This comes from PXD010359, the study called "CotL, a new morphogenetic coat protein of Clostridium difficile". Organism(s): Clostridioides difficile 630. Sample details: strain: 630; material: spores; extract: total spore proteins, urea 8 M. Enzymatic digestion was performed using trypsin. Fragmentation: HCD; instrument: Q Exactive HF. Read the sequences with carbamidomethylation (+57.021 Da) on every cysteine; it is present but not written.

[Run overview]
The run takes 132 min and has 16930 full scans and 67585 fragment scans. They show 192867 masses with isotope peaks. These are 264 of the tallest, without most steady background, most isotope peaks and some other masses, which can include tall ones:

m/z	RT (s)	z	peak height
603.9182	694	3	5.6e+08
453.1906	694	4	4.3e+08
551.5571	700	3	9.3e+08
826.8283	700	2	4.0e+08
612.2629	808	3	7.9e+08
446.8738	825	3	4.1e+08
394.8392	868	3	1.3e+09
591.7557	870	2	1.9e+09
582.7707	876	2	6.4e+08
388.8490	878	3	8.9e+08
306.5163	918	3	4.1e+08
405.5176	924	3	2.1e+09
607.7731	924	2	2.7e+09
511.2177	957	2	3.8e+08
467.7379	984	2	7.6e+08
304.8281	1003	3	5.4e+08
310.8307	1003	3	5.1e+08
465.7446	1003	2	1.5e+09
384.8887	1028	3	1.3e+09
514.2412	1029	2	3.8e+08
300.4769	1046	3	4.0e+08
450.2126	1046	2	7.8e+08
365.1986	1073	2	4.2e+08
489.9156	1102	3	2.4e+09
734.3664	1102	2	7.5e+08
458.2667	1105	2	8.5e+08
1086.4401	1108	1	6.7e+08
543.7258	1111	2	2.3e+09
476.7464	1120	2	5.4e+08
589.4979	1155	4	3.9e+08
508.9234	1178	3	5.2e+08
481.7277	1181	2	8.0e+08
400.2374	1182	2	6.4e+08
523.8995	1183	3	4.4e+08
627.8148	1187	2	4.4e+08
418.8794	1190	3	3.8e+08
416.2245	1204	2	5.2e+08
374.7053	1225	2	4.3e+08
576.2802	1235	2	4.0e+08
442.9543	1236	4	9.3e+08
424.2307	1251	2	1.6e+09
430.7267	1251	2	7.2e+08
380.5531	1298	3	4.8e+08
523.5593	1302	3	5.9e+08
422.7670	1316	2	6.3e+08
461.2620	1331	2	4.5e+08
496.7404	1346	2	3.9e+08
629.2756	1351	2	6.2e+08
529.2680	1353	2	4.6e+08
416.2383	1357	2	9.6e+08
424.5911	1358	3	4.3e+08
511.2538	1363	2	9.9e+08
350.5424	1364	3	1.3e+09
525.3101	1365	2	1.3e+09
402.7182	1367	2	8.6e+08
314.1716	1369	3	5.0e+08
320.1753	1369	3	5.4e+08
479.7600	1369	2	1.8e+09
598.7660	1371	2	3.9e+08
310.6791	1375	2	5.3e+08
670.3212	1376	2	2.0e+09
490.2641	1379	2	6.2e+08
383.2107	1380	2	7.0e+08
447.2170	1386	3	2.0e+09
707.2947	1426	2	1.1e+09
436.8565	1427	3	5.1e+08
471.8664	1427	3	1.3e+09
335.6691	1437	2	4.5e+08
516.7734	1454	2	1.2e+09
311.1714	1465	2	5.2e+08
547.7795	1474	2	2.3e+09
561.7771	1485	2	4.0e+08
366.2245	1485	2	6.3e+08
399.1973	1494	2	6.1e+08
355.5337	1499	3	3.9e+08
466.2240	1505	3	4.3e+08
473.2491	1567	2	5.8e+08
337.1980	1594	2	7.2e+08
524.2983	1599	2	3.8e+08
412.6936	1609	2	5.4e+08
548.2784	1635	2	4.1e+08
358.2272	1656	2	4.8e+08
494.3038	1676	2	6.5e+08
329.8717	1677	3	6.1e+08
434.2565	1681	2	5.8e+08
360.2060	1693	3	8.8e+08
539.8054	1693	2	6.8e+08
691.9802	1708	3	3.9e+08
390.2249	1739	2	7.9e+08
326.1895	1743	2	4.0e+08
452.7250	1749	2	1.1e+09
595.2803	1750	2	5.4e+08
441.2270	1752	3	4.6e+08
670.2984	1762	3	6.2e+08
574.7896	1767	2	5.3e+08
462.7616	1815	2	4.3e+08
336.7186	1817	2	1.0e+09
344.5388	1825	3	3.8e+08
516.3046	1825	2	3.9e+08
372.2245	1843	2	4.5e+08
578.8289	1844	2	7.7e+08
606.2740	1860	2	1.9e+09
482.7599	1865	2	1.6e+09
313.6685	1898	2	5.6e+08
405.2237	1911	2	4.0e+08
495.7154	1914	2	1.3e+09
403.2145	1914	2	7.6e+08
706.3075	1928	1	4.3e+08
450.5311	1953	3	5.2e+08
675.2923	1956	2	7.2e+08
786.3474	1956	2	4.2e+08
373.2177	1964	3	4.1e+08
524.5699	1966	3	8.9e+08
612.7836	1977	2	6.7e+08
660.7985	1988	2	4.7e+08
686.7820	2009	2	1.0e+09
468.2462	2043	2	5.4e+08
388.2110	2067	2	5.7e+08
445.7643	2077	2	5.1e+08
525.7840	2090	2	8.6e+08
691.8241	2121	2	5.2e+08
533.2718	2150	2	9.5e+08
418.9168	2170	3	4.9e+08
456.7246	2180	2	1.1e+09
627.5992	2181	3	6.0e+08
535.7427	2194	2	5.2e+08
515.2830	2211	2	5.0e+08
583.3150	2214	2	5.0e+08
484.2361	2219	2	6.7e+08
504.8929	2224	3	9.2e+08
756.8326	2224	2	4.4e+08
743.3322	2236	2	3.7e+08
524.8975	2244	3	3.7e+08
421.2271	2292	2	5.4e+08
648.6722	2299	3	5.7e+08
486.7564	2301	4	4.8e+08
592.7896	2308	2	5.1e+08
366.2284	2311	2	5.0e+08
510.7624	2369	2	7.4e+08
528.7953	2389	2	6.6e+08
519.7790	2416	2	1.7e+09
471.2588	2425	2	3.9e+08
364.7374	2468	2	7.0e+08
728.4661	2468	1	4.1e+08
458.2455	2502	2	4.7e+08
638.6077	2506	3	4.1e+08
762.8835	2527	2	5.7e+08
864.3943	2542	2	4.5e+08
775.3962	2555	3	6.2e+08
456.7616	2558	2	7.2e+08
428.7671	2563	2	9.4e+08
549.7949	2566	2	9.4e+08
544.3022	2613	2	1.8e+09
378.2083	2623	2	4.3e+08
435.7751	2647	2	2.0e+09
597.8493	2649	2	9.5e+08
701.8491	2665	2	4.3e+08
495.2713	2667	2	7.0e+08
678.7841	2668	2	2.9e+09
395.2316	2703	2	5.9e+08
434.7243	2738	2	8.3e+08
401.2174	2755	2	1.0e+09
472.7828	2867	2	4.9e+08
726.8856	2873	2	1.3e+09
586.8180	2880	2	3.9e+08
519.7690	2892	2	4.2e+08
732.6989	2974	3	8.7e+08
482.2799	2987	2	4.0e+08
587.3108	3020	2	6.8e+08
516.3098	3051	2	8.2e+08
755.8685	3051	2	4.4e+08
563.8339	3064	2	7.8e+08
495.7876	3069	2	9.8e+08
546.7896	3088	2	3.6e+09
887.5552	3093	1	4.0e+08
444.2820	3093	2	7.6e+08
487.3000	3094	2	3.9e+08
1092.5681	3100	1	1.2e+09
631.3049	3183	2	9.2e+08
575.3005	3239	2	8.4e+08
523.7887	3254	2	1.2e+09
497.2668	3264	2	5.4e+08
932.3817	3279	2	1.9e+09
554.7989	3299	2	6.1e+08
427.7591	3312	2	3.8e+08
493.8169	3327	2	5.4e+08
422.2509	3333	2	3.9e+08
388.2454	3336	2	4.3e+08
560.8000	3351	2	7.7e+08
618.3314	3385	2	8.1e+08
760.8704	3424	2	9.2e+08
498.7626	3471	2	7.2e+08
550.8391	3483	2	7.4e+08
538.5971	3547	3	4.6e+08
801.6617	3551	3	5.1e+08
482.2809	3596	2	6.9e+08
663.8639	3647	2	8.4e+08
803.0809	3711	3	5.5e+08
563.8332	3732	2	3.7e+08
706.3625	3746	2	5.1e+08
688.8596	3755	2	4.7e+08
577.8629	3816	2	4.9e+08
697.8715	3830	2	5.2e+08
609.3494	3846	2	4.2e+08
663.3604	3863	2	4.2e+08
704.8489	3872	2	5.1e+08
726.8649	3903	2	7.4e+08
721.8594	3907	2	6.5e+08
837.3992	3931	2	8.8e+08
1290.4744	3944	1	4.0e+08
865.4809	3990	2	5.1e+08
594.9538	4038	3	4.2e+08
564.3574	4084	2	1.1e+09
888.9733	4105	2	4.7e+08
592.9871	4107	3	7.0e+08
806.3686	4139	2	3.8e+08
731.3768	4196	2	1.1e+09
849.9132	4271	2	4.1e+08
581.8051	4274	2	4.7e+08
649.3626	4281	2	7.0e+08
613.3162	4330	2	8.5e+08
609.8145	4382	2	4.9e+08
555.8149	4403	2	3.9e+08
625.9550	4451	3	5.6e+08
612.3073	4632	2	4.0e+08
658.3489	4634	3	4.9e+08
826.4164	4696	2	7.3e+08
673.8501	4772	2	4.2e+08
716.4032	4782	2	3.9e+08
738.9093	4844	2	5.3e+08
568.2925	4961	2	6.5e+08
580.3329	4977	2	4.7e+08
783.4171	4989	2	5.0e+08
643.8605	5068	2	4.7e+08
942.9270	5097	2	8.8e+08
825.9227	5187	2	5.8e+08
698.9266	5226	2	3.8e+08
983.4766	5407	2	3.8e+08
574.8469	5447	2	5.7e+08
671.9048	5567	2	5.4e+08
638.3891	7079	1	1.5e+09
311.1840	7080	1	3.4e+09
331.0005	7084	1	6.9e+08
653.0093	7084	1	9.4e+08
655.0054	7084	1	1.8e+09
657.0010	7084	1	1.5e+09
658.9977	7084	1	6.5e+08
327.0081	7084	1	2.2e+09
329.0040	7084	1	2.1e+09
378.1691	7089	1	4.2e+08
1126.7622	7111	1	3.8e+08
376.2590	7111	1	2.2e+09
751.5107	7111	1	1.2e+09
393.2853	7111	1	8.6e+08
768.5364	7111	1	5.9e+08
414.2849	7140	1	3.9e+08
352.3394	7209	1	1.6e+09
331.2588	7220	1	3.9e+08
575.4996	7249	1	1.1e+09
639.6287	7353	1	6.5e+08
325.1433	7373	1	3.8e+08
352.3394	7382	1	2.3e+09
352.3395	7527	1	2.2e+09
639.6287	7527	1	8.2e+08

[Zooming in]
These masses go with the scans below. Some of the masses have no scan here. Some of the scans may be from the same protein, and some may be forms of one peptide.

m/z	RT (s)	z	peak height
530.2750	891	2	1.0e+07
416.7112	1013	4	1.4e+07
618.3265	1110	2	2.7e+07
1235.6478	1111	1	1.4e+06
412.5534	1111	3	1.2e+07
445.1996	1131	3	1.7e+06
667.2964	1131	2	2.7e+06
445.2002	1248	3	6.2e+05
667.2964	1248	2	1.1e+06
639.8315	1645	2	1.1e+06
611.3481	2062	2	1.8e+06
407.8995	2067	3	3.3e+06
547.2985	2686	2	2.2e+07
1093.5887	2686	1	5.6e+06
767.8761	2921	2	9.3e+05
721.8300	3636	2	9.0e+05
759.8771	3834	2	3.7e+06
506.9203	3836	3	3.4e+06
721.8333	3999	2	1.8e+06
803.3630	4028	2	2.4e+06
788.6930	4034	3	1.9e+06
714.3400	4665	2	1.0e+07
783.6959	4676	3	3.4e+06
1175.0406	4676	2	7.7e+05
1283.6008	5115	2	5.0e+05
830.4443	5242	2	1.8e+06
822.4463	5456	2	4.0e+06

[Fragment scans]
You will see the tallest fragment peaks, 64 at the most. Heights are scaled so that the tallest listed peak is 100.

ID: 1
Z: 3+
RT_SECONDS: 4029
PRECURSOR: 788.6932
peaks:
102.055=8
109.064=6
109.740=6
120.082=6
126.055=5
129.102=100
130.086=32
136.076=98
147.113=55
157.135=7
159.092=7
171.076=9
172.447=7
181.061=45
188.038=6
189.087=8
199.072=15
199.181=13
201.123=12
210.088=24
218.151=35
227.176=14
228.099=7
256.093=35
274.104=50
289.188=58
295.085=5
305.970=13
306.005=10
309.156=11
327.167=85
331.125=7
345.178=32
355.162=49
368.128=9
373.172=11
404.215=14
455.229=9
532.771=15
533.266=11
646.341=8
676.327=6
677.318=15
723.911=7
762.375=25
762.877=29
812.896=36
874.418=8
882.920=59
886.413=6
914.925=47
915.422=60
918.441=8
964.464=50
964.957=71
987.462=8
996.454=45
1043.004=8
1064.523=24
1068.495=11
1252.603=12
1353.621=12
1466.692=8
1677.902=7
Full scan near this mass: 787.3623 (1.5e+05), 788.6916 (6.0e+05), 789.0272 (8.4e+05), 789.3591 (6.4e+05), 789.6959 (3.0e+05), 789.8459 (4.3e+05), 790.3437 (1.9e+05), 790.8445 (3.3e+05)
Fragment annotation: y1-H2O = 129.10, imm(Y) = 136.08, y17++ 13C = 915.42, y17-CH4SO++ = 882.92, y3 = 289.19, y1 = 147.11, b3 = 274.10, b4-H2O = 355.16, y17++ = 914.93, y18++ = 996.45, y15++ = 812.90, b3-H2O = 256.09, y2 = 218.15, a4 = 345.18, y1-NH3 = 130.09, y14++ 13C = 762.88, y14++ = 762.38, b2-H2O = 199.07, y9++ = 532.77, y12++ = 677.32, y4 = 404.22, y2-NH3 = 201.12, y12 = 1353.62, b4 = 373.17, internal YGM[Oxidation] = 368.13, a1 = 102.06, y6 = 646.34, a2 = 189.09, y16++ = 886.41, imm(F) = 120.08
Putative IDs:
* ESGVYGM[Oxidation]TGISSDFRDIEDAAK [secure]
From: Acetate kinase (ackA, Q18B36)

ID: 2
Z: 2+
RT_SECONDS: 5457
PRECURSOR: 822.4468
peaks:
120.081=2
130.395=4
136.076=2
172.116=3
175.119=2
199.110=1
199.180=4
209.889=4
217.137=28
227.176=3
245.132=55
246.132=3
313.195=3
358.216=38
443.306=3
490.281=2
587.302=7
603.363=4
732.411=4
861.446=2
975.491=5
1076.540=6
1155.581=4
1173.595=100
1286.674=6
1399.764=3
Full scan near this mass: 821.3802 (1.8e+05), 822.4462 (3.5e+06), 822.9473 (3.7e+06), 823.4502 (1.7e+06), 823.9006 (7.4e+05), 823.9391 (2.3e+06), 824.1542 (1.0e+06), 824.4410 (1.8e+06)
Fragment annotation: y10 = 1173.60, b2 = 245.13, b3 = 358.22, a2 = 217.14, y10++ = 587.30, y11 = 1286.67, y9 = 1076.54, y8 = 975.49, internal LL-CO = 199.18, y5 = 603.36, y10-H2O = 1155.58, y6 = 732.41, y12 = 1399.76, internal LL = 227.18, y4 = 490.28, y7 = 861.45, y1 = 175.12, internal PT = 199.11
Putative IDs:
* MLLIPTNEELMIAR [secure]
From: Acetate kinase (ackA, Q18B36)

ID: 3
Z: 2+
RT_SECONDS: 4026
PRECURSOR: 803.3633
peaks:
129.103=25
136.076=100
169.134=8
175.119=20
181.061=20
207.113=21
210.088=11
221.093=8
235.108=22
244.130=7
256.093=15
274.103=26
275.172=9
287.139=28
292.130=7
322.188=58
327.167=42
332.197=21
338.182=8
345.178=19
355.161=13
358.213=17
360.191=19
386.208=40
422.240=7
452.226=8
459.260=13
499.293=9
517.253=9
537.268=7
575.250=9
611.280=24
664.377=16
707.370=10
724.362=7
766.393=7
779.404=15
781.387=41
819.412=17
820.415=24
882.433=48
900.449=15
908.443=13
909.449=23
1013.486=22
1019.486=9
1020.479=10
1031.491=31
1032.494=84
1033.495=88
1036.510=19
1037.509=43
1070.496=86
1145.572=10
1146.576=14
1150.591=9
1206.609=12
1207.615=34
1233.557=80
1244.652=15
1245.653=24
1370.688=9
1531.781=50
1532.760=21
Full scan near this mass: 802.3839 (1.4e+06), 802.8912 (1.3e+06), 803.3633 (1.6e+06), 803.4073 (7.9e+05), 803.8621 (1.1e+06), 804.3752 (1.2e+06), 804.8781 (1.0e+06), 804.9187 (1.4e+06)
Fragment annotation: imm(Y) = 136.08, y10 = 1070.50, y11 = 1233.56, y2 = 322.19, y8 = 882.43, y7 = 781.39, b3 = 274.10, y5 = 611.28, y1 = 175.12, internal GISS = 345.18, b3-H2O = 256.09, b4-H2O = 355.16, b6-H2O = 575.25, internal SGV = 244.13, y6 = 724.36
Putative IDs:
* ESGVYGMTGISSDFR [secure]
From: Acetate kinase (ackA, Q18B36)

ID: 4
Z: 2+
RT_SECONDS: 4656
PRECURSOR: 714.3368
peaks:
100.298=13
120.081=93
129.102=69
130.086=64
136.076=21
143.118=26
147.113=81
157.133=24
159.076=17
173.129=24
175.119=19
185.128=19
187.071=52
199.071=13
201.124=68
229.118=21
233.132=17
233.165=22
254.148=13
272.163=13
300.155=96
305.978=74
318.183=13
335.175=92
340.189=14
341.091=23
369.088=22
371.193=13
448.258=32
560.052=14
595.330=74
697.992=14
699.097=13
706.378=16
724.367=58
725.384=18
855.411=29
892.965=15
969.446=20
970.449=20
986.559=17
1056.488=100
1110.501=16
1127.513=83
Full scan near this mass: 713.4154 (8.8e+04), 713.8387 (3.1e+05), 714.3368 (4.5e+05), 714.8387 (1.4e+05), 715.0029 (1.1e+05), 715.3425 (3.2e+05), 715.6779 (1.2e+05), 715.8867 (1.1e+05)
Fragment annotation: y9 = 1056.49, b3 = 300.16, imm(F) = 120.08, y3 = 335.18, y10 = 1127.51, y1 = 147.11, y5 = 595.33, y1-H2O = 129.10, internal DI-CO = 201.12, y1-NH3 = 130.09, y6 = 724.37, b2 = 187.07, y4 = 448.26, y7 = 855.41, internal IA-CO = 157.13, internal DI = 229.12, y8 13C = 970.45, y8 = 969.45, internal IA = 185.13, a2 = 159.08, y10-NH3 = 1110.50, b4 = 371.19, internal FLG = 318.18, a3 = 272.16
Putative IDs:
* ADIASNMEFLGMK as its M+1 isotope [secure]
From: Acetate kinase (ackA, Q18B36)

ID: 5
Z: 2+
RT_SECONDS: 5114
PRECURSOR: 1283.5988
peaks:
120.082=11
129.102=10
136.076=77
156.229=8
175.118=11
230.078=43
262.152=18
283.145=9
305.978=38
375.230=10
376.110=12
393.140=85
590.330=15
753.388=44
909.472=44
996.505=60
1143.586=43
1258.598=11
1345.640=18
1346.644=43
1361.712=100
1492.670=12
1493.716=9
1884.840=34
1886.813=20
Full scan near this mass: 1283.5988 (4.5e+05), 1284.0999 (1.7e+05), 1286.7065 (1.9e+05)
Fragment annotation: nothing assigned
Putative IDs: unknown

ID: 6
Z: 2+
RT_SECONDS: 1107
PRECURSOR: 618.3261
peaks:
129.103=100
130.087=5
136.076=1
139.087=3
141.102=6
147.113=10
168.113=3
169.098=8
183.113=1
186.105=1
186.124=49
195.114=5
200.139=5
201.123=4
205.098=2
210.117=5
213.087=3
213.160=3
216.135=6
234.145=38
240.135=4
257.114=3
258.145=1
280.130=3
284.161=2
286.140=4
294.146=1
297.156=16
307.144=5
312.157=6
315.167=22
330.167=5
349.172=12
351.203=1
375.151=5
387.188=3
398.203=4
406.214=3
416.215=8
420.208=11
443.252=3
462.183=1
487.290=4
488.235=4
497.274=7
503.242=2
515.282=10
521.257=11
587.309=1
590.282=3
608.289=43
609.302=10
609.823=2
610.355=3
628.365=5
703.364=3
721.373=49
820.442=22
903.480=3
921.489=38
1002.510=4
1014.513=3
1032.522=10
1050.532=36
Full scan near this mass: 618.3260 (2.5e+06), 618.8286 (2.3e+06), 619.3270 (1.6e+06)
Fragment annotation: y1-H2O = 129.10, b2 = 186.12, y7 = 721.37, y6 = 608.29, y2 = 234.15, y9 = 921.49, y10 = 1050.53, y8 = 820.44, b3 = 315.17, b3-H2O = 297.16, y3 = 349.17, y5 = 521.26, y4 = 420.21, y10-H2O = 1032.52, b5 = 515.28, y1 = 147.11, b2-NH3 = 169.10, b4 = 416.22, b5-H2O = 497.27, internal ETV-H2O = 312.16, y2-H2O = 216.14, internal ETV = 330.17, internal STAD = 375.15, y1-NH3 = 130.09, b6 = 628.37, a5 = 487.29, b4-H2O = 398.20, b10 = 1002.51, internal TV = 201.12, internal KE-H2O = 240.14, y6-H2O = 590.28, internal VI = 213.16, y9-H2O = 903.48, y7-H2O = 703.36, b2-H2O = 168.11, b6-H2O = 610.36, internal ETVI = 443.25, y5-H2O = 503.24, internal KE = 258.15, internal TV-H2O = 183.11
Putative IDs:
* GKETVISTADSK [secure]
From: Acetate kinase (ackA, Q18B36)

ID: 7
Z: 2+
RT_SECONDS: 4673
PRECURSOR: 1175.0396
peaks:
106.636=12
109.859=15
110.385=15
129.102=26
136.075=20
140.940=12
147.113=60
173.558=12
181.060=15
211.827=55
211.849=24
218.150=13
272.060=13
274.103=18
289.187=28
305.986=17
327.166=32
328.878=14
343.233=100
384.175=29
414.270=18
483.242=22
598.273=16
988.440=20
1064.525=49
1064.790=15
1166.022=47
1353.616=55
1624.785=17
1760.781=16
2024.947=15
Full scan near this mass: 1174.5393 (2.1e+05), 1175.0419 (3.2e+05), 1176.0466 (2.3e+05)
Fragment annotation: y1 = 147.11, y12 = 1353.62, y9 = 1064.53, parent-NH3++ = 1166.02, y3 = 289.19, y1-H2O = 129.10, y18++ = 988.44, imm(Y) = 136.08, b3 = 274.10, y15 = 1624.79, y2 = 218.15
Putative IDs:
* ESGVYGMTGISSDFRDIEDAAK as its M+1 isotope [probable]
From: Acetate kinase (ackA, Q18B36)

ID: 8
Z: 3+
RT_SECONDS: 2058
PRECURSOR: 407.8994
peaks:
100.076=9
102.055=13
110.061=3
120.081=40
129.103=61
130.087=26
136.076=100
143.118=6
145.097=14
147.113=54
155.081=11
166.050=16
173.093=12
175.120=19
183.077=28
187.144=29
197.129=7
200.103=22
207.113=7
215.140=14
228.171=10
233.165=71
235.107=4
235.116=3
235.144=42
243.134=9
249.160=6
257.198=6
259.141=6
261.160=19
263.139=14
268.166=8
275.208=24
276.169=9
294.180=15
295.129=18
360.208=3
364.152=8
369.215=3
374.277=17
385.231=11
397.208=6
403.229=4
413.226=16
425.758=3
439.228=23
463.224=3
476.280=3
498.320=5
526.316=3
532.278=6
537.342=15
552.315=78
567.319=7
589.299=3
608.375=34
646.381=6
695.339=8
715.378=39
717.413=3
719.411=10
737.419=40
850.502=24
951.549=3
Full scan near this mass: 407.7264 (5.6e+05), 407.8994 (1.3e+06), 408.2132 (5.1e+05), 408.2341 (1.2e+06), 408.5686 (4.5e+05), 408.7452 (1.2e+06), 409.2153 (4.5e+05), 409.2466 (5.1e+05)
Fragment annotation: imm(Y) = 136.08, y1-H2O = 129.10, y1 = 147.11, y6 = 737.42, y5 = 608.38, b2-NH3 = 183.08, y1-NH3 = 130.09, y7 = 850.50, y2 = 275.21, b2 = 200.10, y3 = 374.28, y4 = 537.34, imm(E) = 102.06, y6-H2O = 719.41, internal EAY = 364.15, y10-NH3++ = 567.32, y2-H2O = 257.20, y7++ = 425.76, y8++ = 476.28, y6-H2O++ = 360.21, y8 = 951.55, y6++ = 369.22
Putative IDs:
* AQATLEAYVKK [secure]
From: Acetate kinase (ackA, Q18B36)

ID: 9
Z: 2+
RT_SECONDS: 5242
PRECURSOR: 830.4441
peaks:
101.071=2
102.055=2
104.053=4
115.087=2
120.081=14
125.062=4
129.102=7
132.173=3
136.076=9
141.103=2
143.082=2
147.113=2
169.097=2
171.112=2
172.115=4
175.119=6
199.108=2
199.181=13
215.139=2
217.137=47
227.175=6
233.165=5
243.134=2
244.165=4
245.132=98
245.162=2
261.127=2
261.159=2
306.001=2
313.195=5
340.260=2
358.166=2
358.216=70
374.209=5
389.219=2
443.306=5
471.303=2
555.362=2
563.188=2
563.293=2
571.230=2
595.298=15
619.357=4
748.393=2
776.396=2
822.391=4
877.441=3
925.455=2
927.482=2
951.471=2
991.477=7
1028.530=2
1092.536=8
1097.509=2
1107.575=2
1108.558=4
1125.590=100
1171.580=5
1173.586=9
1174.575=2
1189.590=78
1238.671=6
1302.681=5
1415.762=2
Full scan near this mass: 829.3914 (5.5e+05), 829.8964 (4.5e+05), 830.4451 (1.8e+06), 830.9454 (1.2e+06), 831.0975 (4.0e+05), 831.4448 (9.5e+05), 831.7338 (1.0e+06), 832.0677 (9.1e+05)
Relative to scan 2, the neutral mass is about 15.99 Da heavier. Shared peaks include that scan's b2, b3 and y1. Moved by the same mass: that scan's y5 to 619.36, y6 to 748.39, y7 to 877.44, y8 to 991.48, y9 to 1092.54.
Fragment annotation: y10-CH4SO = 1125.59, b2 = 245.13, y10 = 1189.59, b3 = 358.22, a2 = 217.14, y10++ = 595.30, internal LL-CO = 199.18, y9 = 1092.54, y8 = 991.48, internal LL = 227.18, y1 = 175.12, y11-CH4SO = 1238.67, a4 = 443.31, internal LM[Oxidation]I = 374.21, y10-H2O = 1171.58, y11 = 1302.68, y5 = 619.36, imm(M) = 104.05, y7 = 877.44, y5-CH4SO = 555.36, y6 = 748.39, internal PT-CO = 171.11, internal PT = 199.11, internal EL = 243.13, internal EL-CO = 215.14, y12 = 1415.76, imm(E) = 102.06, b4 = 471.30, internal LM[Oxidation] = 261.13, internal LLI = 340.26
Putative IDs:
* MLLIPTNEELM[Oxidation]IAR [secure]
From: Acetate kinase (ackA, Q18B36)

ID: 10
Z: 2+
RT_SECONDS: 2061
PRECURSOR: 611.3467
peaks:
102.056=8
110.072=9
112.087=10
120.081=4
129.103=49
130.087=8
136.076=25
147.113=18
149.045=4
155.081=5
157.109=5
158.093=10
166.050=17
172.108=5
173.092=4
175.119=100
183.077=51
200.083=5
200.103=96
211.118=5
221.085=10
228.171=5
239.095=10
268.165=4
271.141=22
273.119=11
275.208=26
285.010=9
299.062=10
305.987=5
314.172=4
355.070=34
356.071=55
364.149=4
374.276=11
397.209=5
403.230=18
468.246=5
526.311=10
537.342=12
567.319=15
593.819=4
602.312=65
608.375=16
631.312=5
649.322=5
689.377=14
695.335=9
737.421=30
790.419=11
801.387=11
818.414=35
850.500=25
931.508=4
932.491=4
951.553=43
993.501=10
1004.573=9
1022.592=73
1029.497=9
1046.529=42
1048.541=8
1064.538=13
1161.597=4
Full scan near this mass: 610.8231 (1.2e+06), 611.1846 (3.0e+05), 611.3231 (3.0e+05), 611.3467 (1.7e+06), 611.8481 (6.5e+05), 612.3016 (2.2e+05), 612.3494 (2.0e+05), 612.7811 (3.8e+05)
Same neutral mass as scan 8, at another charge and at about the same time. The peaks in common include scan 8's y1, y2, y3, y4, y5, y6, y7 and y8.
Fragment annotation: b2 = 200.10, y9 = 1022.59, b2-NH3 = 183.08, y1-H2O = 129.10, y8 = 951.55, y6 = 737.42, y2 = 275.21, y7 = 850.50, imm(Y) = 136.08, b3 = 271.14, y1 = 147.11, y5 = 608.38, y10-NH3++ = 567.32, y4 = 537.34, y3 = 374.28, y9-H2O = 1004.57, imm(E) = 102.06, y1-NH3 = 130.09, internal VK = 228.17, a2 = 172.11, b5-NH3 = 468.25, internal AT-H2O = 155.08, internal LEA = 314.17, internal AT = 173.09, internal EAY = 364.15
Putative IDs:
* AQATLEAYVKK [secure]
From: Acetate kinase (ackA, Q18B36)
Likely co-fragmented peptide: RANALYEIDR, charge 2, m/z 610.82; its peaks: y1 = 175.12, y3 = 403.23, b5 = 526.31, b6 = 689.38, y5 = 695.34, b7 = 818.41, y8 = 993.50, b9 = 1046.53, y9 = 1064.54

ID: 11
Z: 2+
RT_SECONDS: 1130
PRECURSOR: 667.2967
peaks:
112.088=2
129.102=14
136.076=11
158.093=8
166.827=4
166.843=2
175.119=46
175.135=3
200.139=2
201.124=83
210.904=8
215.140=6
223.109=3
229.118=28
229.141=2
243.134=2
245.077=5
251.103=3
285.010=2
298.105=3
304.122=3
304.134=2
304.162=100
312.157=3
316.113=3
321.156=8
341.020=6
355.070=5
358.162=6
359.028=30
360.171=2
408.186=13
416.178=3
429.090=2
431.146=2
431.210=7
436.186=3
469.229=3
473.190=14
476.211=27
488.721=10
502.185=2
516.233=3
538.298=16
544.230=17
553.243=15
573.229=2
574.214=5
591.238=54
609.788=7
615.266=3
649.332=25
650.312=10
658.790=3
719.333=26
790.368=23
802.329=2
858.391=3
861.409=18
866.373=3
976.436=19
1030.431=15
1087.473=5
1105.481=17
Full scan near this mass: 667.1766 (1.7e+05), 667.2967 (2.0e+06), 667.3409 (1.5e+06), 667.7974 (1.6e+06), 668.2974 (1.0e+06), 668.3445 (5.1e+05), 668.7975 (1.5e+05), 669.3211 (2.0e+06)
Fragment annotation: y2 = 304.16, a2 = 201.12, y5 = 591.24, y1 = 175.12, b2 = 229.12, y4 = 476.21, y6 = 719.33, y7 = 790.37, y9 = 976.44, y8 = 861.41, y10 = 1105.48, b5 = 544.23, b10 = 1030.43, y10++ = 553.24, b4 = 473.19, y9++ = 488.72, y1-NH3 = 158.09, y8++ = 431.21, y11++ = 609.79, b3 = 358.16, internal IE-CO = 215.14, y5-NH3 = 574.21, internal ED = 245.08, y10-H2O = 1087.47, b8 = 858.39, b6 = 615.27, parent-NH3++ = 658.79, internal EDA = 316.11, internal KN[Deamidated]GD = 416.18, a5 = 516.23, internal EDA-H2O = 298.11, internal AK = 200.14, y6++ = 360.17, y5-H2O = 573.23, internal IE = 243.13, imm(R-NH3) = 112.09
Putative IDs:
* DIEDAAKN[Deamidated]GDER [secure]
From: Acetate kinase (ackA, Q18B36)

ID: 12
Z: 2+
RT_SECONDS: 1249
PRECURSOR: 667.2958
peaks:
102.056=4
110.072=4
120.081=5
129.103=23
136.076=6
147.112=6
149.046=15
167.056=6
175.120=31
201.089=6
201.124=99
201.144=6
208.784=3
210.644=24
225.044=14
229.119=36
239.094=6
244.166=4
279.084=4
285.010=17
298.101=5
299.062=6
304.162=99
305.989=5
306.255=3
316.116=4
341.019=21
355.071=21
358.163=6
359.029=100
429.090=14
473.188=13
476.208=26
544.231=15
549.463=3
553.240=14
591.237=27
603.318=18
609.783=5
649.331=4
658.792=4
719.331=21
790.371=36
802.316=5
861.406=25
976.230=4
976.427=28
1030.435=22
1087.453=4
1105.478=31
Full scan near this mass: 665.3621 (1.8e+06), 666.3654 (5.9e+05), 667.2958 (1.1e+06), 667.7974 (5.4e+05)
The same precursor as scan 11, but 2 min later. The peaks in common include that scan's y5, y6, y7, y8, y9, y10, y10++ and y11++.
Fragment annotation: a2 = 201.12, y2 = 304.16, y7 = 790.37, b2 = 229.12, y10 = 1105.48, y1 = 175.12, y9 = 976.43, y5 = 591.24, y4 = 476.21, y8 = 861.41, b10 = 1030.44, y6 = 719.33, b5 = 544.23, y10++ = 553.24, b4 = 473.19, b3 = 358.16, y11++ = 609.78, internal EDA-H2O = 298.10, parent-NH3++ = 658.79, y10-H2O = 1087.45, internal EDA = 316.12, imm(E) = 102.06
Putative IDs:
* DIEDAAKN[Deamidated]GDER [secure]
From: Acetate kinase (ackA, Q18B36)

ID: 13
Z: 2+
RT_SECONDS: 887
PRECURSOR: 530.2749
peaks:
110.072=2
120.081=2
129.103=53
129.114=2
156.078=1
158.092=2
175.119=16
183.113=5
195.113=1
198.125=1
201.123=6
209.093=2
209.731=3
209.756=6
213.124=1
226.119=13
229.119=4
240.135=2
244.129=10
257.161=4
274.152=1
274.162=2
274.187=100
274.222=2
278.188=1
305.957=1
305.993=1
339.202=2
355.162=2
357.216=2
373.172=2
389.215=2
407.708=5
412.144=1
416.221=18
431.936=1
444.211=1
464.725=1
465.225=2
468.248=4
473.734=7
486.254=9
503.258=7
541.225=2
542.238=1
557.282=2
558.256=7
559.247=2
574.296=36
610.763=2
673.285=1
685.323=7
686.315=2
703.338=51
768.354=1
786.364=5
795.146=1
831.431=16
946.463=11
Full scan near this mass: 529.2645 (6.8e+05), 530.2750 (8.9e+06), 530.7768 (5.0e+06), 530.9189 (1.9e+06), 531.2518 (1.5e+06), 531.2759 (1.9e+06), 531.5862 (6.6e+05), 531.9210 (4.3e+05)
Fragment annotation: y2 = 274.19, y6 = 703.34, y5 = 574.30, y7++ = 416.22, y1 = 175.12, y7 = 831.43, y8 = 946.46, internal DK = 244.13, b4 = 486.25, y8++ = 473.73, y6-H2O = 685.32, y4 = 503.26, a2 = 201.12, b7 = 786.36, y7-NH3++ = 407.71, b2 = 229.12, b4-H2O = 468.25, y2-NH3 = 257.16, b3 = 357.22, internal DKE-H2O = 355.16, y6-NH3 = 686.32, internal DKE = 373.17, b3-H2O = 339.20, y1-NH3 = 158.09, imm(R) = 129.11, y8-NH3++ = 465.23, y3 = 389.22, internal DKEA = 444.21, b7-H2O = 768.35, y8-H2O++ = 464.73
Putative IDs:
* LDKEANDVR [secure]
From: Acetate kinase (ackA, Q18B36)

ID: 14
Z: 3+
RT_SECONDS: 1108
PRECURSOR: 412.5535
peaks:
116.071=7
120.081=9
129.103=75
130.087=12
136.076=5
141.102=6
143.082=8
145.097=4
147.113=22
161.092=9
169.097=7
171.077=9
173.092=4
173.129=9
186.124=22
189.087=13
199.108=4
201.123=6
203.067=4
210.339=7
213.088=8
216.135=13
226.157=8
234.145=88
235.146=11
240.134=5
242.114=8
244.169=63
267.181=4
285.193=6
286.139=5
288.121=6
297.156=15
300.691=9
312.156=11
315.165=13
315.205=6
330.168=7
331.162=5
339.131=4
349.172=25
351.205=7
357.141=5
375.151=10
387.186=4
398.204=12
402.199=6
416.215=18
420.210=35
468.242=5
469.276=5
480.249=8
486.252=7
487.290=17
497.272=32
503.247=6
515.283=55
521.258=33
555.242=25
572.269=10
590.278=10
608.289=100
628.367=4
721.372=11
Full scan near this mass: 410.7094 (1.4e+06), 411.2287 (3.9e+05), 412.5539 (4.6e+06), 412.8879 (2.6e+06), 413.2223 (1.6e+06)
Same neutral mass as scan 6, at another charge and at about the same time. Recurring here: scan 6's b6, y1, y2, y3, y4, y5, y6 and y7.
Fragment annotation: y6 = 608.29, y2 = 234.15, y1-H2O = 129.10, b5 = 515.28, y4 = 420.21, y5 = 521.26, b5-H2O = 497.27, y3 = 349.17, y1 = 147.11, b2 = 186.12, b4 = 416.22, a5 = 487.29, b3-H2O = 297.16, y2-H2O = 216.14, b3 = 315.17, internal ST = 189.09, y1-NH3 = 130.09, b4-H2O = 398.20, internal ETV-H2O = 312.16, y7 = 721.37, internal STAD = 375.15, y6-H2O = 590.28, internal ST-H2O = 171.08, internal TV-CO = 173.13, internal ST-CO = 161.09, internal ETV = 330.17, b2-NH3 = 169.10, y4-H2O = 402.20, internal TAD = 288.12, internal TV = 201.12, y5-H2O = 503.25, y3-H2O = 331.16, internal TA-CO = 145.10, internal DS = 203.07, internal TA = 173.09, b6 = 628.37
Putative IDs:
* GKETVISTADSK [secure]
From: Acetate kinase (ackA, Q18B36)

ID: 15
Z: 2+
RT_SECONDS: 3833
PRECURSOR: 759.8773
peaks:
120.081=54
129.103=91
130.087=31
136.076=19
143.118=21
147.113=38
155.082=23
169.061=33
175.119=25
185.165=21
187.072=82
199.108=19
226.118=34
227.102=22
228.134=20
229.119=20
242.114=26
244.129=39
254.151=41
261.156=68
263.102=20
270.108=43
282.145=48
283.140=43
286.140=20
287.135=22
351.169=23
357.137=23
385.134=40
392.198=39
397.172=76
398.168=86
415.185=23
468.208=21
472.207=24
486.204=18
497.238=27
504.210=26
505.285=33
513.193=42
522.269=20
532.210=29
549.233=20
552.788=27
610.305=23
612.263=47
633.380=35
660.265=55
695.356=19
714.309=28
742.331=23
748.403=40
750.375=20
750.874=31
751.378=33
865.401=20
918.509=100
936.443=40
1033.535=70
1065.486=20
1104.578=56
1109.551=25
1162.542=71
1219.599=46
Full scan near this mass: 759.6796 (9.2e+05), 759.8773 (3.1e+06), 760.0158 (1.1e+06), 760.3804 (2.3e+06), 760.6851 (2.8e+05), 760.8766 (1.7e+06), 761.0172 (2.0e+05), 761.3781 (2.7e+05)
Fragment annotation: y8 = 918.51, y1-H2O = 129.10, b2 = 187.07, b4-H2O = 397.17, y9 = 1033.54, y2 = 261.16, y10 = 1104.58, b3-H2O = 282.15, y11 = 1219.60, y6 = 748.40, y2-NH3 = 244.13, y3 = 392.20, y1 = 147.11, y5 = 633.38, b2-H2O = 169.06, y4 = 505.29, parent-H2O++ 13C = 751.38, parent-H2O++ = 750.87, y1-NH3 = 130.09, y10++ = 552.79, b11-H2O = 1109.55, b4 = 415.19, y11++ = 610.31, b5-H2O = 468.21, internal GLD = 286.14, internal LD = 229.12, y13++ = 695.36
Putative IDs:
* EGLDADGLDKLMNK [secure]
From: Acetate kinase (ackA, Q18B36)

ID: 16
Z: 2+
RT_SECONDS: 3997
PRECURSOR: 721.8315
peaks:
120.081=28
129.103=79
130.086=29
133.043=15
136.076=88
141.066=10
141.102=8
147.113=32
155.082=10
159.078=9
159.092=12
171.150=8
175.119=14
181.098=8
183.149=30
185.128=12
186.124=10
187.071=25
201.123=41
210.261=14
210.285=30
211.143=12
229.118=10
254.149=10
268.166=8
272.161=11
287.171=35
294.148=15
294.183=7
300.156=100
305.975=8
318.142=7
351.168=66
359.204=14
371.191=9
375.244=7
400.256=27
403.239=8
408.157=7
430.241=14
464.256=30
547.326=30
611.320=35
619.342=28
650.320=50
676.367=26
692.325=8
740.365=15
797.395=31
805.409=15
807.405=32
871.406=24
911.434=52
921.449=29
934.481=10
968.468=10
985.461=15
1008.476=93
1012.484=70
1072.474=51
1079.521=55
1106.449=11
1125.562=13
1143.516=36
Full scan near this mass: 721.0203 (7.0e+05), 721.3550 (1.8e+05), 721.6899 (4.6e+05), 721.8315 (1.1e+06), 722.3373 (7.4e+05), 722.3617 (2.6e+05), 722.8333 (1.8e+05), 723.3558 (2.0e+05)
Fragment annotation: b3 = 300.16, y9-CH4SO = 1008.48, y1-H2O = 129.10, y3 = 351.17, y10-CH4SO = 1079.52, y9 = 1072.47, y10 = 1143.52, y3-CH4SO = 287.17, y5 = 611.32, y1 = 147.11, y7-CH4SO = 807.41, y4 = 464.26, y5-CH4SO = 547.33, y1-NH3 = 130.09, y8-CH4SO = 921.45, imm(F) = 120.08, y4-CH4SO = 400.26, y6-CH4SO = 676.37, b2 = 187.07, y7 = 871.41, y2 = 294.15, y6 = 740.37, a3 = 272.16, b4 = 371.19, a2 = 159.08, internal MEF = 408.16
Putative IDs:
* ADIASNMEFLGM[Oxidation]K [probable]
From: Acetate kinase (ackA, Q18B36)

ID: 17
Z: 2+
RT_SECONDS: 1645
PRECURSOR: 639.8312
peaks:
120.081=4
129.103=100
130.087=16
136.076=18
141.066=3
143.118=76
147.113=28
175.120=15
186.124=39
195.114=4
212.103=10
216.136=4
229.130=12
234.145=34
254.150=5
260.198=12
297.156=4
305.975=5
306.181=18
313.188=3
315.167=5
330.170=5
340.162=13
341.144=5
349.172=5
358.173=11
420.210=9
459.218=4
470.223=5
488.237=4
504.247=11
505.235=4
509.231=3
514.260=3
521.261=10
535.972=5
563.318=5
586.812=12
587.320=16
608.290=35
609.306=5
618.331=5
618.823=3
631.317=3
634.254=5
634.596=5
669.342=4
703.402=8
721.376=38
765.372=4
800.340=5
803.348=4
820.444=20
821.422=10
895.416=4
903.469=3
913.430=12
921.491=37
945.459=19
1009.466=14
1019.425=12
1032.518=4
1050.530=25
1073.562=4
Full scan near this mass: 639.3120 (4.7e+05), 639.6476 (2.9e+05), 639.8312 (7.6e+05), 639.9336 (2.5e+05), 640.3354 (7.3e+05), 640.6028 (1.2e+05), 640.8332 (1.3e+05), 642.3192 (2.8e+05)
Relative to scan 14, the neutral mass is about 43.01 Da heavier. Shared peaks include that scan's y1, y2, y3, y4, y5, y6 and y7. Moved by the same mass: that scan's b2 to 229.13, b3 to 358.17, b4 to 459.22.
Fragment annotation: y1-H2O = 129.10, y7 = 721.38, y9 = 921.49, y6 = 608.29, y2 = 234.15, y1 = 147.11, y10 = 1050.53, y8 = 820.44, y1-NH3 = 130.09, b3-H2O = 340.16, b2 = 229.13, b3 = 358.17, y5 = 521.26, b2-NH3 = 212.10, y4 = 420.21, y3 = 349.17, b3-NH3 = 341.14, y10-H2O = 1032.52, b4 = 459.22, y2-H2O = 216.14, parent-NH3++ = 631.32, b10-H2O++ = 514.26
Putative IDs:
* [Carbamyl]-GKETVISTADSK [uncertain]
* GK[Carbamyl]ETVISTADSK [outside chance]
The doubt is over which residue is modified.
From: Acetate kinase (ackA, Q18B36)

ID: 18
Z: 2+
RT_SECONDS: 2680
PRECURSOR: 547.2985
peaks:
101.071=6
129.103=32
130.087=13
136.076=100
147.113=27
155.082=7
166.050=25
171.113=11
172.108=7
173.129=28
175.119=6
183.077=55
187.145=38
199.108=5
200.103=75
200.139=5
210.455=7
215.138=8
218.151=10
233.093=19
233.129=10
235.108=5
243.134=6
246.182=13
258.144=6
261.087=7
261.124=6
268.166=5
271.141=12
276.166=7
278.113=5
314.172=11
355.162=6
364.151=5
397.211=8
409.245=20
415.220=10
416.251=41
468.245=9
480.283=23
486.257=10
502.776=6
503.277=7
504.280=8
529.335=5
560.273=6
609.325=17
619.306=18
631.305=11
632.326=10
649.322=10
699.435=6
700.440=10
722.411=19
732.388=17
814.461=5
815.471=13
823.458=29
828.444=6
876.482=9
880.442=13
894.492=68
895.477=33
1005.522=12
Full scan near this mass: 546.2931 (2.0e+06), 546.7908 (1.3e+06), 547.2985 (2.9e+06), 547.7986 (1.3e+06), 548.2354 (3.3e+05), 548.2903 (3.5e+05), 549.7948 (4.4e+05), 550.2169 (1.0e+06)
Relative to scan 8, the neutral mass is about 128.09 Da lighter. The peaks in common include scan 8's b2 and y1. Moved by the same mass: scan 8's y3 to 246.18 (y2 here), y4 to 409.25 (y3 here), y5 to 480.28 (y4 here), y6 to 609.33 (y5 here), y7 to 722.41 (y6 here).
Fragment annotation: imm(Y) = 136.08, b2 = 200.10, y8 = 894.49, b2-NH3 = 183.08, internal TL-CO = 187.15, y1-H2O = 129.10, y7 = 823.46, y1 = 147.11, y4 = 480.28, y3 = 409.25, y6 = 722.41, y5 = 609.33, y2 = 246.18, y1-NH3 = 130.09, b3 = 271.14, y9-NH3 = 1005.52, internal LEA = 314.17, internal ATLE = 415.22, b5-NH3 = 468.25, y8-H2O = 876.48, internal TL = 215.14, a2 = 172.11, y9-H2O++ 13C = 503.28, internal LE = 243.13, y9-H2O++ = 502.78, imm(Q) = 101.07, b4-NH3 = 355.16, internal EAY = 364.15, internal AY = 235.11
Putative IDs:
* AQATLEAYVK [secure]
From: Acetate kinase (ackA, Q18B36)

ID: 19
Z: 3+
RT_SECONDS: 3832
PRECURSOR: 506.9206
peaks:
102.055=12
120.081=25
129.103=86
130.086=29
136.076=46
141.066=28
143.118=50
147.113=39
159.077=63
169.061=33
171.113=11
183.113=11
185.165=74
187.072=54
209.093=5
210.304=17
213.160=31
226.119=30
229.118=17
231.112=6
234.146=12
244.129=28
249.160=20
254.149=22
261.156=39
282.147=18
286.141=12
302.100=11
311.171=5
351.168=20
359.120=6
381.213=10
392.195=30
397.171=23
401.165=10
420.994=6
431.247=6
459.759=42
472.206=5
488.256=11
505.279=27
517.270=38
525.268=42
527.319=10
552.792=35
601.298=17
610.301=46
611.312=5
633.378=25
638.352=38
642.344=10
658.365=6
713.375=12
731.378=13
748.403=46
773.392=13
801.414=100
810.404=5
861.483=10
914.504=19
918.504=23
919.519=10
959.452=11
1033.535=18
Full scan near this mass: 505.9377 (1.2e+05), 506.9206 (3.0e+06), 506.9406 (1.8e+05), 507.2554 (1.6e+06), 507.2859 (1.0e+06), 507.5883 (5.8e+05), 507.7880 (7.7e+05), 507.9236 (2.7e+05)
The same neutral mass as scan 15, in a different charge state and at about the same time. The peaks in common include scan 15's y3, y4, y5, y6, y8, y9, y10++ and y11++.
Fragment annotation: y1-H2O = 129.10, a2 = 159.08, b2 = 187.07, internal GL-CO = 143.12, y6 = 748.40, y11++ = 610.30, y8++ = 459.76, y1 = 147.11, y2 = 261.16, y9++ = 517.27, y10++ = 552.79, b2-H2O = 169.06, y3 = 392.20, y1-NH3 = 130.09, y2-NH3 = 244.13, y4 = 505.28, y5 = 633.38, b4-H2O = 397.17, y8 = 918.50, y9 = 1033.54, b3-H2O = 282.15, internal LD = 229.12, y11-H2O++ = 601.30, y6-NH3 = 731.38, internal GLD = 286.14, a1 = 102.06, internal GL = 171.11, y4-NH3 = 488.26, internal DAD = 302.10, y7 = 861.48, internal DGLD = 401.17, internal DADG = 359.12, y7++ = 431.25
Putative IDs:
* EGLDADGLDKLMNK [secure]
From: Acetate kinase (ackA, Q18B36)
Likely co-fragmented peptide: VIYIGSFSK, charge 2, m/z 507.29; its peaks: b2 = 213.16, y2 = 234.15, y3 = 381.21, y5 = 525.27, y6 = 638.35, y7 = 801.41, y8 = 914.50

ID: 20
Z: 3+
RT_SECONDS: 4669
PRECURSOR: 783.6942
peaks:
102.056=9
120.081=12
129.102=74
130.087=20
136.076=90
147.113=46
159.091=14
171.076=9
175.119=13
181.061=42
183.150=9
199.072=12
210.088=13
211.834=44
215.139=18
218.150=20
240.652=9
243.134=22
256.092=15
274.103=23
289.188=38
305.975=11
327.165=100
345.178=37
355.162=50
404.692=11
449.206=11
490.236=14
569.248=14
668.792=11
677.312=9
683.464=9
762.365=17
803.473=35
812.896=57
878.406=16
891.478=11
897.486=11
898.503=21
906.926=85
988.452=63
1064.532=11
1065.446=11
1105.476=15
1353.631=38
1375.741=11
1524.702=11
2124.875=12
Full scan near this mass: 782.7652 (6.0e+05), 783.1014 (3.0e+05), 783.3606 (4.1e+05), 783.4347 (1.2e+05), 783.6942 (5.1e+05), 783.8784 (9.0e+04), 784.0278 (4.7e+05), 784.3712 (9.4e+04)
Fragment annotation: imm(Y) = 136.08, y17++ = 906.93, y1-H2O = 129.10, y18++ = 988.45, y15++ = 812.90, b4-H2O = 355.16, y1 = 147.11, y3 = 289.19, y12 = 1353.63, internal GISS = 345.18, b3 = 274.10, internal IE = 243.13, y2 = 218.15, y1-NH3 = 130.09, internal IE-CO = 215.14, y14++ = 762.37, y16++ = 878.41, b3-H2O = 256.09, imm(F) = 120.08, b2-H2O = 199.07, y12-NH3++ = 668.79, y9 = 1064.53, y12++ = 677.31, a1 = 102.06
Putative IDs:
* ESGVYGMTGISSDFRDIEDAAK as its M+1 isotope [secure]
From: Acetate kinase (ackA, Q18B36)

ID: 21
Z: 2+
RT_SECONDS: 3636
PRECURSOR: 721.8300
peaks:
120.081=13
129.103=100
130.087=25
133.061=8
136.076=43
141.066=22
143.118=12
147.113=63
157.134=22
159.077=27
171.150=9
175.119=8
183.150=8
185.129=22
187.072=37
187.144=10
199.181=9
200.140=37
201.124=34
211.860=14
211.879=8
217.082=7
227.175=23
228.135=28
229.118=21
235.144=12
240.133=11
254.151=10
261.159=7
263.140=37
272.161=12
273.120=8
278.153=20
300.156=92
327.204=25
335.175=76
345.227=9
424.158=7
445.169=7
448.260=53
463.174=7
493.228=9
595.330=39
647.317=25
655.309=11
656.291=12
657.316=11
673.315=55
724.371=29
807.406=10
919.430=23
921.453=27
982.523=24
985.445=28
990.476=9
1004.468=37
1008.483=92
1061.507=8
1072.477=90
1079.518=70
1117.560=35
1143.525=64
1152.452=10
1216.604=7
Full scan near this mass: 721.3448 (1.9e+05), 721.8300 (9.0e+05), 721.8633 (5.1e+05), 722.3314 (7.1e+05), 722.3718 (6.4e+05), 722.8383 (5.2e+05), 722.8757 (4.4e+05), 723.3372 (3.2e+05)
Same precursor as scan 16, but 6 min earlier. A modification may sit on another residue here, which would move the fragments between the two sites. The peaks in common include that scan's b2, b3, y1, y9 and y10.
Fragment annotation: y1-H2O = 129.10, y9-CH4SO = 1008.48, b3 = 300.16, y9 = 1072.48, y3 = 335.18, y10-CH4SO = 1079.52, y10 = 1143.53, y1 = 147.11, y4 = 448.26, y5 = 595.33, b2 = 187.07, y6 = 724.37, y8 = 985.45, a2 = 159.08, y8-CH4SO = 921.45, y1-NH3 = 130.09, y2 = 278.15, imm(F) = 120.08, a3 = 272.16, b7-CH4SO = 655.31, y7-CH4SO = 807.41, y8++ = 493.23, internal ASN = 273.12, internal M[Oxidation]EF = 424.16
Putative IDs:
* ADIASNM[Oxidation]EFLGMK [probable]
From: Acetate kinase (ackA, Q18B36)

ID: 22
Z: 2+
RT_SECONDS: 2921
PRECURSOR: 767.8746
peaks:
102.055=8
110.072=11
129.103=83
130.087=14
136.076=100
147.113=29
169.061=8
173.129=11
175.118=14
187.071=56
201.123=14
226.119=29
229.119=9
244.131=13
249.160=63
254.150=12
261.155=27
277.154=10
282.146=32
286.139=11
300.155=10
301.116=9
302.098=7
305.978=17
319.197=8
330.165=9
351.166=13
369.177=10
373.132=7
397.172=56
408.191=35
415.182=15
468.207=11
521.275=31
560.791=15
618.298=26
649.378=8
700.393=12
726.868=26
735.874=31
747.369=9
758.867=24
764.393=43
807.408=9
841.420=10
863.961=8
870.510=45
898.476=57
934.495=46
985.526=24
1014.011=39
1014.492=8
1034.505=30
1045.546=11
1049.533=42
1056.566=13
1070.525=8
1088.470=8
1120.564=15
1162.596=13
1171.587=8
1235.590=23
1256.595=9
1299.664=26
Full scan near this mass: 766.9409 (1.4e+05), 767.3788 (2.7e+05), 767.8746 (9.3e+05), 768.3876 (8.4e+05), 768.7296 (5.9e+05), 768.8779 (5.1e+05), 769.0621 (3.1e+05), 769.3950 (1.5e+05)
Compared with scan 15, this peptide measures about 15.99 Da heavier. The peaks in common include that scan's b2, b4, y1 and y2. Moved by the same mass: that scan's y3 to 408.19, y4 to 521.28, y5 to 649.38, y6 to 764.39, y8 to 934.50.
Fragment annotation: y1-H2O = 129.10, b2 = 187.07, b4-H2O = 397.17, y8 = 934.50, y8-CH4SO = 870.51, y6 = 764.39, y9 = 1049.53, y3 = 408.19, b3-H2O = 282.15, y4 = 521.28, parent-CH4SO++ = 735.87, y1 = 147.11, y2 = 261.16, y11++ = 618.30, y9-CH4SO = 985.53, parent-H2O++ = 758.87, y11 = 1235.59, y10 = 1120.56, y10++ = 560.79, b4 = 415.18, internal LD-CO = 201.12, y1-NH3 = 130.09, y10-CH4SO = 1056.57, y2-NH3 = 244.13, b5-H2O = 468.21, internal GLD = 286.14, b3 = 300.16, internal LD = 229.12, b12-H2O = 1256.60, y6-NH3 = 747.37, y5 = 649.38, b2-H2O = 169.06, a1 = 102.06, internal DAD = 302.10
Putative IDs:
* EGLDADGLDKLM[Oxidation]NK [secure]
From: Acetate kinase (ackA, Q18B36)

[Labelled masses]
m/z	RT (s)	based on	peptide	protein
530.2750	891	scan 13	LDKEANDVR	ackA
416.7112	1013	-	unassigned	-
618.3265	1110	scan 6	GKETVISTADSK	ackA
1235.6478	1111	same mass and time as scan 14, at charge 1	GKETVISTADSK	ackA
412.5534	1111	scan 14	GKETVISTADSK	ackA
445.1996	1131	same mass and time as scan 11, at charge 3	DIEDAAKN[Deamidated]GDER	ackA
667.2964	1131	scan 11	DIEDAAKN[Deamidated]GDER	ackA
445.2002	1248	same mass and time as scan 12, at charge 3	DIEDAAKN[Deamidated]GDER	ackA
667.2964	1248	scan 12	DIEDAAKN[Deamidated]GDER	ackA
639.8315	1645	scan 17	[Carbamyl]-GKETVISTADSK (site uncertain)	ackA
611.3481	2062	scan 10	AQATLEAYVKK	ackA
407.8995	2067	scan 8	AQATLEAYVKK	ackA
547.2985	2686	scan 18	AQATLEAYVK	ackA
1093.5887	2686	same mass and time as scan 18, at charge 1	AQATLEAYVK	ackA
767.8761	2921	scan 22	EGLDADGLDKLM[Oxidation]NK	ackA
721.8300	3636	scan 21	ADIASNM[Oxidation]EFLGMK	ackA
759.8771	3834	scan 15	EGLDADGLDKLMNK	ackA
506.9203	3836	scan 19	EGLDADGLDKLMNK	ackA
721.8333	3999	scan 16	ADIASNMEFLGM[Oxidation]K	ackA
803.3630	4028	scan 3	ESGVYGMTGISSDFR	ackA
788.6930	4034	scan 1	ESGVYGM[Oxidation]TGISSDFRDIEDAAK	ackA
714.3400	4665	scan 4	ADIASNMEFLGMK as its M+1 isotope	ackA
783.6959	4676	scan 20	ESGVYGMTGISSDFRDIEDAAK as its M+1 isotope	ackA
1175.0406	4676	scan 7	ESGVYGMTGISSDFRDIEDAAK as its M+1 isotope	ackA
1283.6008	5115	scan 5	unassigned	-
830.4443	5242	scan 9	MLLIPTNEELM[Oxidation]IAR	ackA
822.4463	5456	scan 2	MLLIPTNEELMIAR	ackA

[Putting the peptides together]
- Scans 1, 2, 3, 4, 6, 7, 8, 9, 10, 11, 12, 13, 14, 15, 16, 17, 18, 19, 20, 21 and 22: 10 peptides of Acetate kinase (ackA, Q18B36). These scans cover residues 258-309, 342-375 and 378-391 of its 398 residues.